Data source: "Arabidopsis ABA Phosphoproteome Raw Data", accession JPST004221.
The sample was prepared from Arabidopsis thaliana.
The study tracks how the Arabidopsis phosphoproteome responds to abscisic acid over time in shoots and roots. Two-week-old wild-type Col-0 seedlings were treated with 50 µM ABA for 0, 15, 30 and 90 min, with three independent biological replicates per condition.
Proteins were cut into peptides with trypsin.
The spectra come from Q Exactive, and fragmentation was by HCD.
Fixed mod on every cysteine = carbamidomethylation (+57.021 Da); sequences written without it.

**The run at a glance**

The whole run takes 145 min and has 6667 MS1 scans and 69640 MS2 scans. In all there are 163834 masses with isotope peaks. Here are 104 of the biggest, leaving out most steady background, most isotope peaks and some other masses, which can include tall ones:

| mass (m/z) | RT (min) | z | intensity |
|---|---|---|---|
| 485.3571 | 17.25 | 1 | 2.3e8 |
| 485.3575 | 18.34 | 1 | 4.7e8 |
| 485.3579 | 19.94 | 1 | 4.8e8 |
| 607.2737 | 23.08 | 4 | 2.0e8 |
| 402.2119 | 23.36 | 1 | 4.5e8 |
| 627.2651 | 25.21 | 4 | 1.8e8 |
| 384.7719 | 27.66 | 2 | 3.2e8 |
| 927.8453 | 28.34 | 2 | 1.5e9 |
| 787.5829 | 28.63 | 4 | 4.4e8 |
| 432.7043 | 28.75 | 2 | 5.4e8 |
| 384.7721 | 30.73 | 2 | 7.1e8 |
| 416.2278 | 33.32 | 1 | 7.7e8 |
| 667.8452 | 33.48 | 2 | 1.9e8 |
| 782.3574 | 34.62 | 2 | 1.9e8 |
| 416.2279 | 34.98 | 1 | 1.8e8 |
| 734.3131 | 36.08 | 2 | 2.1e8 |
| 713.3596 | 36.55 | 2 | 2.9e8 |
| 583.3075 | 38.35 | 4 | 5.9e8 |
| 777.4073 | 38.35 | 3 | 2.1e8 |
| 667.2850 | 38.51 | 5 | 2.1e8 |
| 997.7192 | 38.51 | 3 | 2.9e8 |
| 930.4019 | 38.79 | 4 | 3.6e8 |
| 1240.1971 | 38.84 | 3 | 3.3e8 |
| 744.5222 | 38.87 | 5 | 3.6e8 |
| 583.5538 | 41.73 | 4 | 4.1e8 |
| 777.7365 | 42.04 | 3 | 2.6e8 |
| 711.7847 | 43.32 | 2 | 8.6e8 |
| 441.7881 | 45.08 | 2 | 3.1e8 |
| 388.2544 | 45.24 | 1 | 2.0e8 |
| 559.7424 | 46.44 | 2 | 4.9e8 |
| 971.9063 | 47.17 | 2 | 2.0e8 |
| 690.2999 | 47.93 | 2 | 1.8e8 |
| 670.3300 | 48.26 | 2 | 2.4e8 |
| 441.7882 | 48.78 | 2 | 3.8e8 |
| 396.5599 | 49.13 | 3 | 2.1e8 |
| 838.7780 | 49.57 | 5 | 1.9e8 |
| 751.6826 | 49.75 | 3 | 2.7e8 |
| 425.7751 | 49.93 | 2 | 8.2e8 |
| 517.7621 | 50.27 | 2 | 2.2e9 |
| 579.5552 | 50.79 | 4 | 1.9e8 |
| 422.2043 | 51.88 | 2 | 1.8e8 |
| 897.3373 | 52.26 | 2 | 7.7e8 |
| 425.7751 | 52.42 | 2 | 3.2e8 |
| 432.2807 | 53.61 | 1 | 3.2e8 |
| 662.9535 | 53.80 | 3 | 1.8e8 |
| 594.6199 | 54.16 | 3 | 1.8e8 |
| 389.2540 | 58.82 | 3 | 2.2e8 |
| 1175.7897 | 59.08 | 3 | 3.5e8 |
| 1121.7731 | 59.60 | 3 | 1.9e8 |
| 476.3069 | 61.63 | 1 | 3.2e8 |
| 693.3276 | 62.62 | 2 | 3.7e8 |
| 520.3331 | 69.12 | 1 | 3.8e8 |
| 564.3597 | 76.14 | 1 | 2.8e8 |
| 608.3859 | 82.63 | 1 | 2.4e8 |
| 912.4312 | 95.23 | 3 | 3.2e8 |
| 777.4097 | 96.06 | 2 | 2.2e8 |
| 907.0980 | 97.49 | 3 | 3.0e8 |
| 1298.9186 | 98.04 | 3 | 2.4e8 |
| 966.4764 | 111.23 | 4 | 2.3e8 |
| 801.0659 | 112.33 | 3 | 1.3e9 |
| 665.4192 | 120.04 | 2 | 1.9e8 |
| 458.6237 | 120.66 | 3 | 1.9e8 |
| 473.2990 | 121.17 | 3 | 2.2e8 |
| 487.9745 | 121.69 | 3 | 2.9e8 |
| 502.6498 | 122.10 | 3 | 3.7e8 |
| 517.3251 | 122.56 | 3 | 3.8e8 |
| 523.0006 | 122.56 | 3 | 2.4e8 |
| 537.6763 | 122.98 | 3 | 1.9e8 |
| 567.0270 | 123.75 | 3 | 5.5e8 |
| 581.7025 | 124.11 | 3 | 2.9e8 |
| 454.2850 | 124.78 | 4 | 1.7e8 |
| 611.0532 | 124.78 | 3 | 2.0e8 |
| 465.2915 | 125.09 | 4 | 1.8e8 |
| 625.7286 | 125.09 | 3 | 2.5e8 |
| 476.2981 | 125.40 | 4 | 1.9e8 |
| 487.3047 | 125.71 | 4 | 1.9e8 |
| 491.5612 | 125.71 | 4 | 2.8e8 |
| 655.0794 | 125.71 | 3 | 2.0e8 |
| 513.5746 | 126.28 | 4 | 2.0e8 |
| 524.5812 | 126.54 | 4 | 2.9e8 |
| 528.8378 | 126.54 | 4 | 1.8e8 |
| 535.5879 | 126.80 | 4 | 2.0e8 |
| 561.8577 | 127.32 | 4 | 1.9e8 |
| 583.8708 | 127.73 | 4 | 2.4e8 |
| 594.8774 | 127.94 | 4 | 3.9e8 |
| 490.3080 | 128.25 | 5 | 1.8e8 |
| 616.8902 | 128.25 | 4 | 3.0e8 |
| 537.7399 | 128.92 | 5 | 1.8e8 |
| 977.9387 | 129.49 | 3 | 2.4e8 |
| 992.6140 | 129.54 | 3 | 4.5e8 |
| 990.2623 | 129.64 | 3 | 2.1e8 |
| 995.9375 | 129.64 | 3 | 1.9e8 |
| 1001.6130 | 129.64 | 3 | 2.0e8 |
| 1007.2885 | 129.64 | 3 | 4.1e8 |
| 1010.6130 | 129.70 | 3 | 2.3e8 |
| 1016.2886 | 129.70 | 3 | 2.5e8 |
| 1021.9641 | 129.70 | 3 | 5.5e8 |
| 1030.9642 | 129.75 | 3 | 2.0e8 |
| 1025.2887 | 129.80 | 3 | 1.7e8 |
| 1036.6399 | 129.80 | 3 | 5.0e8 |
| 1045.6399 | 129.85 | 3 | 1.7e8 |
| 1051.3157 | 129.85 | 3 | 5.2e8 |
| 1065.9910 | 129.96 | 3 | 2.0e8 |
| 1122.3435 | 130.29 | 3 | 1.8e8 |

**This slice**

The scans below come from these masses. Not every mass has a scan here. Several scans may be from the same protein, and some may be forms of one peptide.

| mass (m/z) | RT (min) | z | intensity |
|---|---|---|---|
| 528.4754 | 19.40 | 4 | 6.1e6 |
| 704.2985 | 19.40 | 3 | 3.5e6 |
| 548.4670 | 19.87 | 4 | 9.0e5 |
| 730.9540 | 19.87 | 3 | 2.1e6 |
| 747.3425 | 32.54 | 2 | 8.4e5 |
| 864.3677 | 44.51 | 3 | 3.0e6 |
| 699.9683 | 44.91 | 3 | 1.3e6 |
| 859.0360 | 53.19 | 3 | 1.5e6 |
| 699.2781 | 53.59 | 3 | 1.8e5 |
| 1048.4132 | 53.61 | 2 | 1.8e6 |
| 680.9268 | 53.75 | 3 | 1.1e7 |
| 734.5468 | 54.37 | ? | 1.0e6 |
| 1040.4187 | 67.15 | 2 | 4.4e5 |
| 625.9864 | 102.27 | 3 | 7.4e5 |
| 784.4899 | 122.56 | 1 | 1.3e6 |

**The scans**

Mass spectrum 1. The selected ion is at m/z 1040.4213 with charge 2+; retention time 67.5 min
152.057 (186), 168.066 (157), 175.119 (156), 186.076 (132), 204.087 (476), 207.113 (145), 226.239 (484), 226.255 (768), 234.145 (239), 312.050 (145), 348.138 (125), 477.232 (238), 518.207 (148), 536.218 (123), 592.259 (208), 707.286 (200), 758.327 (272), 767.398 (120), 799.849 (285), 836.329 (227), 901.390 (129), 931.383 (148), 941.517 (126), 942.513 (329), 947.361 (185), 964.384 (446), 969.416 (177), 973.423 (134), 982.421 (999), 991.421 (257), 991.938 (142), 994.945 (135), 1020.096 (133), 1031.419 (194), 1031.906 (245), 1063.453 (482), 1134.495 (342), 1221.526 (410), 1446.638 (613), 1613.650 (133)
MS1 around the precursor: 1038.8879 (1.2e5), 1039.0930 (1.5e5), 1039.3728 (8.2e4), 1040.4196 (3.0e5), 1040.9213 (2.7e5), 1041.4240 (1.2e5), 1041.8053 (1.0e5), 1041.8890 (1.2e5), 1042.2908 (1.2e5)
Fragment ions: 234.15 y2 +SK; 477.23 y5 +GGE; 592.26 y6 +D; 707.29 y7 +D; 836.33 y8 +E; 964.38 y9 +Q; 1063.45 y10 +V; 1134.50 y11 +A; 1221.53 y12 +S; 1446.64 y14 +PQ; 1613.65 y15 +S(ph); 931.38 y17(2+) +FT; 947.36 y9-NH3; 758.33 y15-H3PO4(2+); 348.14 b3-H2O; 536.22 b5-H3PO4; 991.42 parent-H3PO4(2+); 1031.42 parent-H2O(2+); 1031.91 parent-NH3(2+)
Peptide call: MSFTS(ph)PQSAVQEDDGGESK
Posterior probability: 85%

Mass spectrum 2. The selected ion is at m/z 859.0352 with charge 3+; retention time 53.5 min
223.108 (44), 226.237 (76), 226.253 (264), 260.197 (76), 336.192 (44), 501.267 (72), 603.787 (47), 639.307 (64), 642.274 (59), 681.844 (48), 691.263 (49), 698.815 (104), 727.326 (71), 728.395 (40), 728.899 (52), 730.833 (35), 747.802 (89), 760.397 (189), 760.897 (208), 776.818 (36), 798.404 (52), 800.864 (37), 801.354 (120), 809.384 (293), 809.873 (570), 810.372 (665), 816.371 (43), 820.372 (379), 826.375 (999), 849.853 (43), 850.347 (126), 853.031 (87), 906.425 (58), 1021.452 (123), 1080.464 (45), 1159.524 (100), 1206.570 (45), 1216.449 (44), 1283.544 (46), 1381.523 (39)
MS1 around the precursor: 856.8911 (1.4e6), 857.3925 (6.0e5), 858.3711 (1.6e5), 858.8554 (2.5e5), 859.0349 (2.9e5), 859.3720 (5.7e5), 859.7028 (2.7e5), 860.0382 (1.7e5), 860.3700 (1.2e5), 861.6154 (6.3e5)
Fragment ions: 260.20 y2 +LK; 906.43 y8; 1021.45 y9 +D; 1206.57 y11 +GK; 603.79 y11(2+); 639.31 y12(2+) +A; 826.38 parent-H3PO4(3+); 853.03 parent-H2O(3+)
Peptide call: S(ph)SSVDREDVGGEAGKDAEMGEELK
Posterior probability: 65%
Lower-ranked matches: SS(ph)SVDREDVGGEAGKDAEMGEELK (15%); SSS(ph)VDREDVGGEAGKDAEMGEELK (10%)
The peaks do not settle the modification site.

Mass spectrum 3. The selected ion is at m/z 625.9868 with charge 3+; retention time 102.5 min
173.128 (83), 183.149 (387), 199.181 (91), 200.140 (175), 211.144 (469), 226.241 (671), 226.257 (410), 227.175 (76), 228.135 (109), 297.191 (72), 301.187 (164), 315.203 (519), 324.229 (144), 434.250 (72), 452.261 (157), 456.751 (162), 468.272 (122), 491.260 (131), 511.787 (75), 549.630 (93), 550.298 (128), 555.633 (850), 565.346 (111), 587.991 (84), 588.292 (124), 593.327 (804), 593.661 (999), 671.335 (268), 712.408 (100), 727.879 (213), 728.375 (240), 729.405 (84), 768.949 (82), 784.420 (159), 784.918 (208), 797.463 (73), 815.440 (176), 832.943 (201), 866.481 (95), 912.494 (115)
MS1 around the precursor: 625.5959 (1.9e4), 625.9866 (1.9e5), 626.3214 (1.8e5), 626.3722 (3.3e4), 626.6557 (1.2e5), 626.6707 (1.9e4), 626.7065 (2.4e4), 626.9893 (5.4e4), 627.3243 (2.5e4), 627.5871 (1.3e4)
Fragment ions: 315.20 y3 +PAK; 452.26 y4 +H; 565.35 y5 +I; 815.44 y7 +SY; 912.49 y8 +P; 456.75 y8(2+); 588.29 y15(3+); 211.14 b2 +LP; 324.23 b3 +L; 797.46 b7; 200.14 y2-H2O; 297.19 y3-H2O; 434.25 y4-H2O; 491.26 y9-H3PO4(2+); 671.34 y12-H3PO4(2+); 727.88 y13-H3PO4(2+); 784.42 y14-H3PO4(2+); 832.94 y15-H3PO4(2+); 866.48 b8-H3PO4; 183.15 a2; 593.33 parent-H3PO4(3+); 199.18 internal LL-CO; 227.18 internal LL; 593.66 parent-H3PO4(3+) iso1; 728.38 y13-H3PO4(2+) iso1; 784.92 y14-H3PO4(2+) iso1
Peptide call: LPLLSCLS(ph)PSYIHPAK
Posterior probability: 99%

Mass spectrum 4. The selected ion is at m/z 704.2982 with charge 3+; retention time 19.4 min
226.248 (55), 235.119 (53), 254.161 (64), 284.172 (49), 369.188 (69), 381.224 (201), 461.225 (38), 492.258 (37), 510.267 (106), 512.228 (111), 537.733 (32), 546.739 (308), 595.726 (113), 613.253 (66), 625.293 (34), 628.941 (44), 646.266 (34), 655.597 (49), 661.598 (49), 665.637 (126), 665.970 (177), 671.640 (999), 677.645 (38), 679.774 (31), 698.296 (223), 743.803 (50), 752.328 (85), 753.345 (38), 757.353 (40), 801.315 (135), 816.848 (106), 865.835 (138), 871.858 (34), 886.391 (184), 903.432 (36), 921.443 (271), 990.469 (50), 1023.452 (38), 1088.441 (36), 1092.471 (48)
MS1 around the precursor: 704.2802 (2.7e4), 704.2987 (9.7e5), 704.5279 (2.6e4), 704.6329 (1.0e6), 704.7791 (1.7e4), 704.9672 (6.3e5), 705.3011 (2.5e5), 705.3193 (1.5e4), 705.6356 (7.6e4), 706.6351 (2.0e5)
Fragment ions: 284.17 y2 +HK; 381.22 y3 +P; 510.27 y4 +E; 625.29 y5 +D; 921.44 y8 +PAQ; 461.23 y8(2+); 1088.44 y9 +S(ph); 613.25 y10(2+) +H; 871.86 y15(2+); 254.16 b2 +RP; 369.19 b3 +D; 757.35 b7; 886.39 b8 +E; 1023.45 b9 +H; 512.23 b9(2+); 595.73 b10(2+) +S(ph); 679.77 b12(2+) +PA; 743.80 b13(2+) +Q; 801.32 b14(2+) +D; 865.84 b15(2+) +E; 492.26 y4-H2O; 903.43 y8-H2O; 990.47 y9-H3PO4; 1092.47 b10-H3PO4; 546.74 b10-H3PO4(2+); 752.33 b14-H3PO4(2+); 816.85 b15-H3PO4(2+); 671.64 parent-H3PO4(3+); 698.30 parent-H2O(3+); 235.12 internal PH
Peptide call: RPDTESAEHS(ph)PAQDEPHK
Posterior probability: 99%

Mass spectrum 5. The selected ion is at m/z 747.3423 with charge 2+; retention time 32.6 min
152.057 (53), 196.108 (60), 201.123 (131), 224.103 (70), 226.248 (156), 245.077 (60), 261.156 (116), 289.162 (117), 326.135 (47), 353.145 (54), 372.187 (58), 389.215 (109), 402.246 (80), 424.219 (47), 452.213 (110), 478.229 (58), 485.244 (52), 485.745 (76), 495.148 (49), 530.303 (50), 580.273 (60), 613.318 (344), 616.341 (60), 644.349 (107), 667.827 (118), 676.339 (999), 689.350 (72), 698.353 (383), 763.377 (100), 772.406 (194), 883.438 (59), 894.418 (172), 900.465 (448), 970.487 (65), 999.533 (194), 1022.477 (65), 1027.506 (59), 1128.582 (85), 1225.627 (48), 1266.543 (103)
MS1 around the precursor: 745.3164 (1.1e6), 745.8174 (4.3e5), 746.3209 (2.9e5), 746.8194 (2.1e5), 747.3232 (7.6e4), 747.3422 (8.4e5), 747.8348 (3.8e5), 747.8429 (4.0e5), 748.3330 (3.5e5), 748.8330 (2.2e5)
Fragment ions: 289.16 y3 +GGR; 402.25 y4 +L; 530.30 y5 +Q; 644.35 y6 +N; 772.41 y7 +Q; 900.47 y8 +Q; 999.53 y9 +V; 1128.58 y10 +E; 1225.63 y11 +P; 613.32 y11(2+); 495.15 b4; 883.44 y8-NH3; 698.35 parent-H3PO4(2+)
Peptide call: TS(ph)PEVQQNQLGGR
Posterior probability: 80%
Lower-ranked matches: T(ph)SPEVQQNQLGGR (20%)
The peaks do not settle the modification site.
Probably co-isolated: EVDEQMM(ox)NIQNK/2 at m/z 747.83, with 261.16 y2; 389.22 y3; 616.34 y5; 763.38 y6; 894.42 y7; 1022.48 y8; 1266.54 y10

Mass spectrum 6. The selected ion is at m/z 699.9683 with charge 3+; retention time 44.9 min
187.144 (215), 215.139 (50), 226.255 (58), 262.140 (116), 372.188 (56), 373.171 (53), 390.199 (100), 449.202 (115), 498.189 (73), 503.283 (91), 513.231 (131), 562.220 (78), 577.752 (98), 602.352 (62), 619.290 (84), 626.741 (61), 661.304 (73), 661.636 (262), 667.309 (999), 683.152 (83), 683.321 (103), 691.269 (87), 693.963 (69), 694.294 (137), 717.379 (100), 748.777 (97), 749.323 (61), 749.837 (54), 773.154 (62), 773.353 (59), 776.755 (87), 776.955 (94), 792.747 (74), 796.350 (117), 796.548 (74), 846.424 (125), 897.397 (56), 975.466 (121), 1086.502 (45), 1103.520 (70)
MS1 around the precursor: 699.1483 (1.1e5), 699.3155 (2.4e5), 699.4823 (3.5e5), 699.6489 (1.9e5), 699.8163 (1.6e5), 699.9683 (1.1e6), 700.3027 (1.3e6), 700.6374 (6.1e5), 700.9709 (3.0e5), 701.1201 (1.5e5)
Fragment ions: 262.14 y2 +DK; 390.20 y3 +Q; 503.28 y4 +I; 602.35 y5 +V; 717.38 y6 +D; 846.42 y7 +E; 975.47 y8 +E; 1103.52 y9 +Q; 498.19 b8(2+); 562.22 b9(2+) +Q; 626.74 b10(2+) +E; 691.27 b11(2+) +E; 748.78 b12(2+) +D; 372.19 y3-H2O; 373.17 y3-NH3; 1086.50 y9-NH3; 897.40 b8-H3PO4; 449.20 b8-H3PO4(2+); 513.23 b9-H3PO4(2+); 577.75 b10-H3PO4(2+); 749.32 b13-H3PO4(2+); 667.31 parent-H3PO4(3+); 693.96 parent-H2O(3+); 694.29 parent-NH3(3+)
Peptide call: SGS(ph)HRDFQQEEDVIQDK
Posterior probability: 55%
Lower-ranked matches: S(ph)GSHRDFQQEEDVIQDK (40%)
The peaks do not settle the modification site.

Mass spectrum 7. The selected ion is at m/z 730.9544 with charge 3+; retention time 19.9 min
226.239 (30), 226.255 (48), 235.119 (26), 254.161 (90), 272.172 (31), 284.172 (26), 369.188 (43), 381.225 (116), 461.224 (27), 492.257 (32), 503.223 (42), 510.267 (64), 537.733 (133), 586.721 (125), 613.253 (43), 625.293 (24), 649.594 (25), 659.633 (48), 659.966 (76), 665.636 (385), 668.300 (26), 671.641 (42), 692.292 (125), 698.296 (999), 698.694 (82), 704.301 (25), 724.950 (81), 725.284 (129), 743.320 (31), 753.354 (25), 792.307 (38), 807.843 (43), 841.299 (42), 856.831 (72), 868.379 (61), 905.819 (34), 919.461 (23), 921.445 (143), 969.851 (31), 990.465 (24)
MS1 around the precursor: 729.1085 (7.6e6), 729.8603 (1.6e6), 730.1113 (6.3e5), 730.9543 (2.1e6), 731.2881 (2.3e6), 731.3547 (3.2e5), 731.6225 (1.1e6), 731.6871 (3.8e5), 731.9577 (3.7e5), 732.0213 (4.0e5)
Compared with scan 4, the neutral mass is about 79.97 Da heavier. Shared peaks include that scan's b3, y2, y3, y4, y5, y8, y8(2+) and y10(2+). Shifted by that mass, divided by the ion's charge: that scan's b14(2+) to 841.30, b15(2+) to 905.82.
Fragment ions: 284.17 y2 +HK; 381.23 y3 +P; 510.27 y4 +E; 625.29 y5 +D; 753.35 y6 +Q; 921.45 y8 +PA; 461.22 y8(2+); 613.25 y10(2+) +HS(ph); 254.16 b2 +RP; 369.19 b3 +D; 841.30 b14(2+); 905.82 b15(2+) +E; 492.26 y4-H2O; 990.47 y9-H3PO4; 668.30 b6-H3PO4; 868.38 b8-H3PO4; 503.22 b9-H3PO4(2+); 586.72 b10-H3PO4(2+); 792.31 b14-H3PO4(2+); 856.83 b15-H3PO4(2+); 698.30 parent-H3PO4(3+); 724.95 parent-H2O(3+); 725.28 parent-NH3(3+); 235.12 internal PH
Peptide call: RPDTES(ph)AEHS(ph)PAQDEPHK
Posterior probability: 60%
Lower-ranked matches: RPDT(ph)ESAEHS(ph)PAQDEPHK (35%)
The peaks do not settle the modification site.

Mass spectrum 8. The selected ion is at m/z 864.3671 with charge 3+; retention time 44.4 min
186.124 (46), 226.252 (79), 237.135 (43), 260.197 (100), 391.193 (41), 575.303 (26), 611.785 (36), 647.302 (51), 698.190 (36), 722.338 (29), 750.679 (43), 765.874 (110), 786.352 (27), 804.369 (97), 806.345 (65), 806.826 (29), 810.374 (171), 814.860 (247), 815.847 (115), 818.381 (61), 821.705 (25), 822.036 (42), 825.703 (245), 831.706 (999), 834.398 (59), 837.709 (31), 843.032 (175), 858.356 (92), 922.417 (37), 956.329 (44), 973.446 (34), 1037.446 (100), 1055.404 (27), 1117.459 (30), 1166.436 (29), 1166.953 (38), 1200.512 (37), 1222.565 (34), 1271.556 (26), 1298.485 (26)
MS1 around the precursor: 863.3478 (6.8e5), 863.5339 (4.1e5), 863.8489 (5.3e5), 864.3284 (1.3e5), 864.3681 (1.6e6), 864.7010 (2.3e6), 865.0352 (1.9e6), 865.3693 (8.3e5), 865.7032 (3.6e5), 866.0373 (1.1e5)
Fragment ions: 260.20 y2 +LK; 575.30 y5 +GEE; 722.34 y6 +M(ox); 922.42 y8 +AE; 1037.45 y9 +D; 1222.57 y11 +GK; 611.79 y11(2+); 647.30 y12(2+) +A; 818.38 y16(2+); 750.68 y21(3+); 956.33 b8; 1055.40 b9 +V; 1298.49 b12 +GGE; 973.45 y9-CH4SO; 1200.51 b12-H3PO4; 1271.56 b13-H3PO4; 786.35 b16-H3PO4(2+); 1117.46 b22-H3PO4(2+); 831.71 parent-H3PO4(3+); 843.03 parent-CH4SO(3+); 858.36 parent-H2O(3+); 186.12 internal GK
Peptide call: S(ph)SSVDREDVGGEAGKDAEM(ox)GEELK
Posterior probability: 35%
Lower-ranked matches: SS(ph)SVDREDVGGEAGKDAEM(ox)GEELK (30%); SSS(ph)VDREDVGGEAGKDAEM(ox)GEELK (25%)
The peaks do not settle the modification site.

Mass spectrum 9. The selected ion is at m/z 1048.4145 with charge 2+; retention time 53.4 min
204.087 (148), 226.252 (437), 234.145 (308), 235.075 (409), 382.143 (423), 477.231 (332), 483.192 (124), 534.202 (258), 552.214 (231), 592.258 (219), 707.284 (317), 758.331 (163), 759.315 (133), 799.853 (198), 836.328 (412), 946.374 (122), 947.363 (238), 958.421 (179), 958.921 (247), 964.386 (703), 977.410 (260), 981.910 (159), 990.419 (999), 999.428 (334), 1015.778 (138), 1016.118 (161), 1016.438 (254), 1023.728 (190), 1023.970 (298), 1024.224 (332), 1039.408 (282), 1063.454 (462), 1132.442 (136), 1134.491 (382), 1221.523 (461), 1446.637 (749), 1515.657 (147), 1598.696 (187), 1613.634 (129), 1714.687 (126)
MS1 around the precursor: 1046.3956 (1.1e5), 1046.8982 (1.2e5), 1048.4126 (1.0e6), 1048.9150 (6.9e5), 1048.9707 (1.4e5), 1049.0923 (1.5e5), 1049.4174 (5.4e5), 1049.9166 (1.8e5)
Compared with scan 1, the neutral mass is about 15.99 Da heavier. Shared peaks include scan 1's y7, y8, y9, y10, y11, y12, y14 and y15.
Fragment ions: 234.15 y2 +SK; 477.23 y5 +GGE; 592.26 y6 +D; 707.28 y7 +D; 836.33 y8 +E; 964.39 y9 +Q; 1063.45 y10 +V; 1134.49 y11 +A; 1221.52 y12 +S; 1446.64 y14 +PQ; 1613.63 y15 +S(ph); 1714.69 y16 +T; 235.08 b2 +M(ox)S; 382.14 b3 +F; 483.19 b4 +T; 1132.44 b10; 946.37 y9-H2O; 947.36 y9-NH3; 1515.66 y15-H3PO4; 758.33 y15-H3PO4(2+); 552.21 b5-H3PO4; 999.43 parent-H3PO4(2+); 1039.41 parent-H2O(2+)
Peptide call: M(ox)SFTS(ph)PQSAVQEDDGGESK
Posterior probability: 99%

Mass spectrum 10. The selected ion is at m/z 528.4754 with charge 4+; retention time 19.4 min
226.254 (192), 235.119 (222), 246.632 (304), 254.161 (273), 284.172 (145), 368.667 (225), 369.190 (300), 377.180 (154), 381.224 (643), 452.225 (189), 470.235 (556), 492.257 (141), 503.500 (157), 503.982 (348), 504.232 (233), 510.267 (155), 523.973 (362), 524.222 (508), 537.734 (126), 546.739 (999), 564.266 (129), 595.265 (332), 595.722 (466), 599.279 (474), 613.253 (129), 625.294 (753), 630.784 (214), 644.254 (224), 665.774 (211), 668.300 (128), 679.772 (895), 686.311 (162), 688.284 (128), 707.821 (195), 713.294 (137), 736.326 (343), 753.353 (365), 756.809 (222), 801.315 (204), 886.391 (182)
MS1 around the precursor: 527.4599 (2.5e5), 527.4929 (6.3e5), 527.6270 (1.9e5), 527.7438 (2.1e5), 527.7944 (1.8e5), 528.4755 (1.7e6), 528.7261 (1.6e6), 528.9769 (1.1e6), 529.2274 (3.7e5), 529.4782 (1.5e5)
Same neutral mass as scan 4, at another charge and at about the same time. The peaks in common include that scan's b10(2+), b12(2+), b14(2+), y2, y3, y4, y5 and y10(2+).
Fragment ions: 284.17 y2 +HK; 381.22 y3 +P; 510.27 y4 +E; 625.29 y5 +D; 753.35 y6 +Q; 377.18 y6(2+); 613.25 y10(2+); 713.29 y12(2+) +AE; 756.81 y13(2+) +S; 254.16 b2 +RP; 369.19 b3 +D; 470.24 b4 +T; 599.28 b5 +E; 686.31 b6 +S; 886.39 b8 +AE; 595.72 b10(2+) +HS(ph); 644.25 b11(2+) +P; 679.77 b12(2+) +A; 801.32 b14(2+) +QD; 492.26 y4-H2O; 246.63 y4-H2O(2+); 736.33 y6-NH3; 368.67 y6-NH3(2+); 564.27 y10-H3PO4(2+); 707.82 y13-H3PO4(2+); 452.23 b4-H2O; 668.30 b6-H2O; 546.74 b10-H3PO4(2+); 595.27 b11-H3PO4(2+); 630.78 b12-H3PO4(2+); 503.98 parent-H3PO4(4+); 523.97 parent-H2O(4+); 524.22 parent-NH3(4+); 235.12 internal PH; 504.23 parent-H3PO4(4+) iso1
Peptide call: RPDTESAEHS(ph)PAQDEPHK
Posterior probability: 99%

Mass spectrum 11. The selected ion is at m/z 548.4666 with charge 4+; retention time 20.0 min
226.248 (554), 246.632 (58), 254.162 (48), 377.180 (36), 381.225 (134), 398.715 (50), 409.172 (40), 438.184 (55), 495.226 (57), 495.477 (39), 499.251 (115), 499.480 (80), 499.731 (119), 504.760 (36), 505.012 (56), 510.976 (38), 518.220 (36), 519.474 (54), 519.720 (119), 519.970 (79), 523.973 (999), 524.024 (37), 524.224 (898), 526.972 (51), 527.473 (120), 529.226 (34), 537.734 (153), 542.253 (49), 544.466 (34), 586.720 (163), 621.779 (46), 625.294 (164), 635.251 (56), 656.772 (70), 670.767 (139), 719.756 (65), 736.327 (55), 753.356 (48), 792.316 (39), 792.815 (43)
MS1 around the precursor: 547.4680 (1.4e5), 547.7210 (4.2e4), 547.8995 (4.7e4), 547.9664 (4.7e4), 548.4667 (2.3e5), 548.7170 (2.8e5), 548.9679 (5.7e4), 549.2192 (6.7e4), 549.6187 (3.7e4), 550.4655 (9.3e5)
Relative to scan 4, the neutral mass is about 79.96 Da heavier. The peaks in common include scan 4's b2, y3 and y5. Moved by the same mass, divided by the ion's charge: that scan's b12(2+) to 719.76.
Fragment ions: 381.23 y3 +PHK; 625.29 y5 +DE; 753.36 y6 +Q; 377.18 y6(2+); 409.17 y10(3+); 254.16 b2 +RP; 719.76 b12(2+); 246.63 y4-H2O(2+); 736.33 y6-NH3; 586.72 b10-H3PO4(2+); 635.25 b11-H3PO4(2+); 670.77 b12-H3PO4(2+); 792.32 b14-H3PO4(2+); 523.97 parent-H3PO4(4+); 524.22 parent-H3PO4(4+) iso1; 792.82 b14-H3PO4(2+) iso1
Peptide call: RPDTES(ph)AEHS(ph)PAQDEPHK
Posterior probability: 60%
Lower-ranked matches: RPDT(ph)ESAEHS(ph)PAQDEPHK (25%)
The peaks do not settle the modification site.

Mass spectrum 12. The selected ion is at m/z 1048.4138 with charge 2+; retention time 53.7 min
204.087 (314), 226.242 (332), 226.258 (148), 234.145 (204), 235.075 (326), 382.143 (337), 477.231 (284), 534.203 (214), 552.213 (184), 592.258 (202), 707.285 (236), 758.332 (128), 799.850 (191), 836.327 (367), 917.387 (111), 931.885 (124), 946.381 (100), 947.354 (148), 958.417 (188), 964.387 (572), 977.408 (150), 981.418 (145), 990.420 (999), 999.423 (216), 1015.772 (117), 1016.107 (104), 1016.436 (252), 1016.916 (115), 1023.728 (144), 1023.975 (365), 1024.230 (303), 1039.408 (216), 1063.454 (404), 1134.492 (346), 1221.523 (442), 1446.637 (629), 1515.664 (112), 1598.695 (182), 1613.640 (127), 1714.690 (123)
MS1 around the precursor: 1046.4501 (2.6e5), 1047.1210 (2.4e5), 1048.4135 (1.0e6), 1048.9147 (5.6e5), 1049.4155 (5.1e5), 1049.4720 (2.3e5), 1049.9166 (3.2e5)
Same precursor as scan 9 and at about the same time. Recurring here: scan 9's y8, y9, y10, y11, y12, y14, y15 and y16.
Fragment ions: 234.15 y2 +SK; 477.23 y5 +GGE; 592.26 y6 +D; 707.29 y7 +D; 836.33 y8 +E; 964.39 y9 +Q; 1063.45 y10 +V; 1134.49 y11 +A; 1221.52 y12 +S; 1446.64 y14 +PQ; 1613.64 y15 +S(ph); 1714.69 y16 +T; 235.08 b2 +M(ox)S; 382.14 b3 +F; 946.38 y9-H2O; 947.35 y9-NH3; 1515.66 y15-H3PO4; 758.33 y15-H3PO4(2+); 552.21 b5-H3PO4; 999.42 parent-H3PO4(2+); 1039.41 parent-H2O(2+)
Peptide call: M(ox)SFTS(ph)PQSAVQEDDGGESK
Posterior probability: 99%

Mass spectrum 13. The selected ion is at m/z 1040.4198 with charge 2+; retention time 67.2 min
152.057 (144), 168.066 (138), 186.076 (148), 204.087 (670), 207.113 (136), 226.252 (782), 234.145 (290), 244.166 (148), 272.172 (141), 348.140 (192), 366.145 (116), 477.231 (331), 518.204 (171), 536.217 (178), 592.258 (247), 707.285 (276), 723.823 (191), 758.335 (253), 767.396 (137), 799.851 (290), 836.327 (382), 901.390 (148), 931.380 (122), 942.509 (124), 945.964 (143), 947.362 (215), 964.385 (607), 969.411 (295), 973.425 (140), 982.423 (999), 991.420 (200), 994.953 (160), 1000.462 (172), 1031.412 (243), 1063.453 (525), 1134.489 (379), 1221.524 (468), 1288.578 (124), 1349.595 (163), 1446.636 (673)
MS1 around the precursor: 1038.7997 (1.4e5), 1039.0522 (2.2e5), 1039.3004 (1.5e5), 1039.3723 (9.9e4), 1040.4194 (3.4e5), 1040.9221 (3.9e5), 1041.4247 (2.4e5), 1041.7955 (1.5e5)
Same precursor as scan 1 and at about the same time. Shared peaks include that scan's y7, y8, y9, y10, y11, y12, y14 and y17(2+).
Fragment ions: 234.15 y2 +SK; 477.23 y5 +GGE; 592.26 y6 +D; 707.29 y7 +D; 836.33 y8 +E; 964.39 y9 +Q; 1063.45 y10 +V; 1134.49 y11 +A; 1221.52 y12 +S; 1349.60 y13 +Q; 1446.64 y14 +P; 723.82 y14(2+); 931.38 y17(2+) +FTS(ph); 366.15 b3 +MSF; 947.36 y9-NH3; 758.34 y15-H3PO4(2+); 348.14 b3-H2O; 536.22 b5-H3PO4; 991.42 parent-H3PO4(2+); 1031.41 parent-H2O(2+)
Peptide call: MSFTS(ph)PQSAVQEDDGGESK
Posterior probability: 95%

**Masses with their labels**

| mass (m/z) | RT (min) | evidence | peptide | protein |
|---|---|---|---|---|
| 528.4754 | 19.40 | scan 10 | RPDTESAEHS(ph)PAQDEPHK | FIPS5 |
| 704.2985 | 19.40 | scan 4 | RPDTESAEHS(ph)PAQDEPHK | FIPS5 |
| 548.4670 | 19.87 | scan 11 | RPDTES(ph)AEHS(ph)PAQDEPHK (site uncertain) | FIPS5 |
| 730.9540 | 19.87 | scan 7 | RPDTES(ph)AEHS(ph)PAQDEPHK (site uncertain) | FIPS5 |
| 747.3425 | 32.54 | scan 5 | TS(ph)PEVQQNQLGGR (site uncertain) | CWZF3/5/7 THD domain-containing protein (A0A654E8E7) |
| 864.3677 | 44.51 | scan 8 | S(ph)SSVDREDVGGEAGKDAEM(ox)GEELK (site uncertain) | FIPS5 |
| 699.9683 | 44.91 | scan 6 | SGS(ph)HRDFQQEEDVIQDK (site uncertain) | FIPS5 |
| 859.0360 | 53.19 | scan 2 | S(ph)SSVDREDVGGEAGKDAEMGEELK (site uncertain) | FIPS5 |
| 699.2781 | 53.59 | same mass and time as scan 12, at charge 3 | M(ox)SFTS(ph)PQSAVQEDDGGESK | FIPS5 |
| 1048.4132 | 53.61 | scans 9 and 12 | M(ox)SFTS(ph)PQSAVQEDDGGESK | FIPS5 |
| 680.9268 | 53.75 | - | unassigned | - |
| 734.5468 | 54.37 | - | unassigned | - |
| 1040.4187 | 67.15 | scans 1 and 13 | MSFTS(ph)PQSAVQEDDGGESK | FIPS5 |
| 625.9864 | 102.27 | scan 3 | LPLLSCLS(ph)PSYIHPAK | CWZF3/5/7 THD domain-containing protein (A0A654E8E7) |
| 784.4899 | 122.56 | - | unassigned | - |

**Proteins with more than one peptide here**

- Scans 1, 2, 4, 6, 7, 8, 9, 10, 11, 12 and 13: 4 peptides of FIP1[V]-like protein (FIPS5, F4KDH9). These scans cover residues 519-536, 569-611 and 623-639 of its 1196 residues.
- Scans 3 and 5: 2 peptides of CWZF3/5/7 THD domain-containing protein (At1g02990, A0A654E8E7). These scans cover residues 100-112 and 343-358 of its 1278 residues.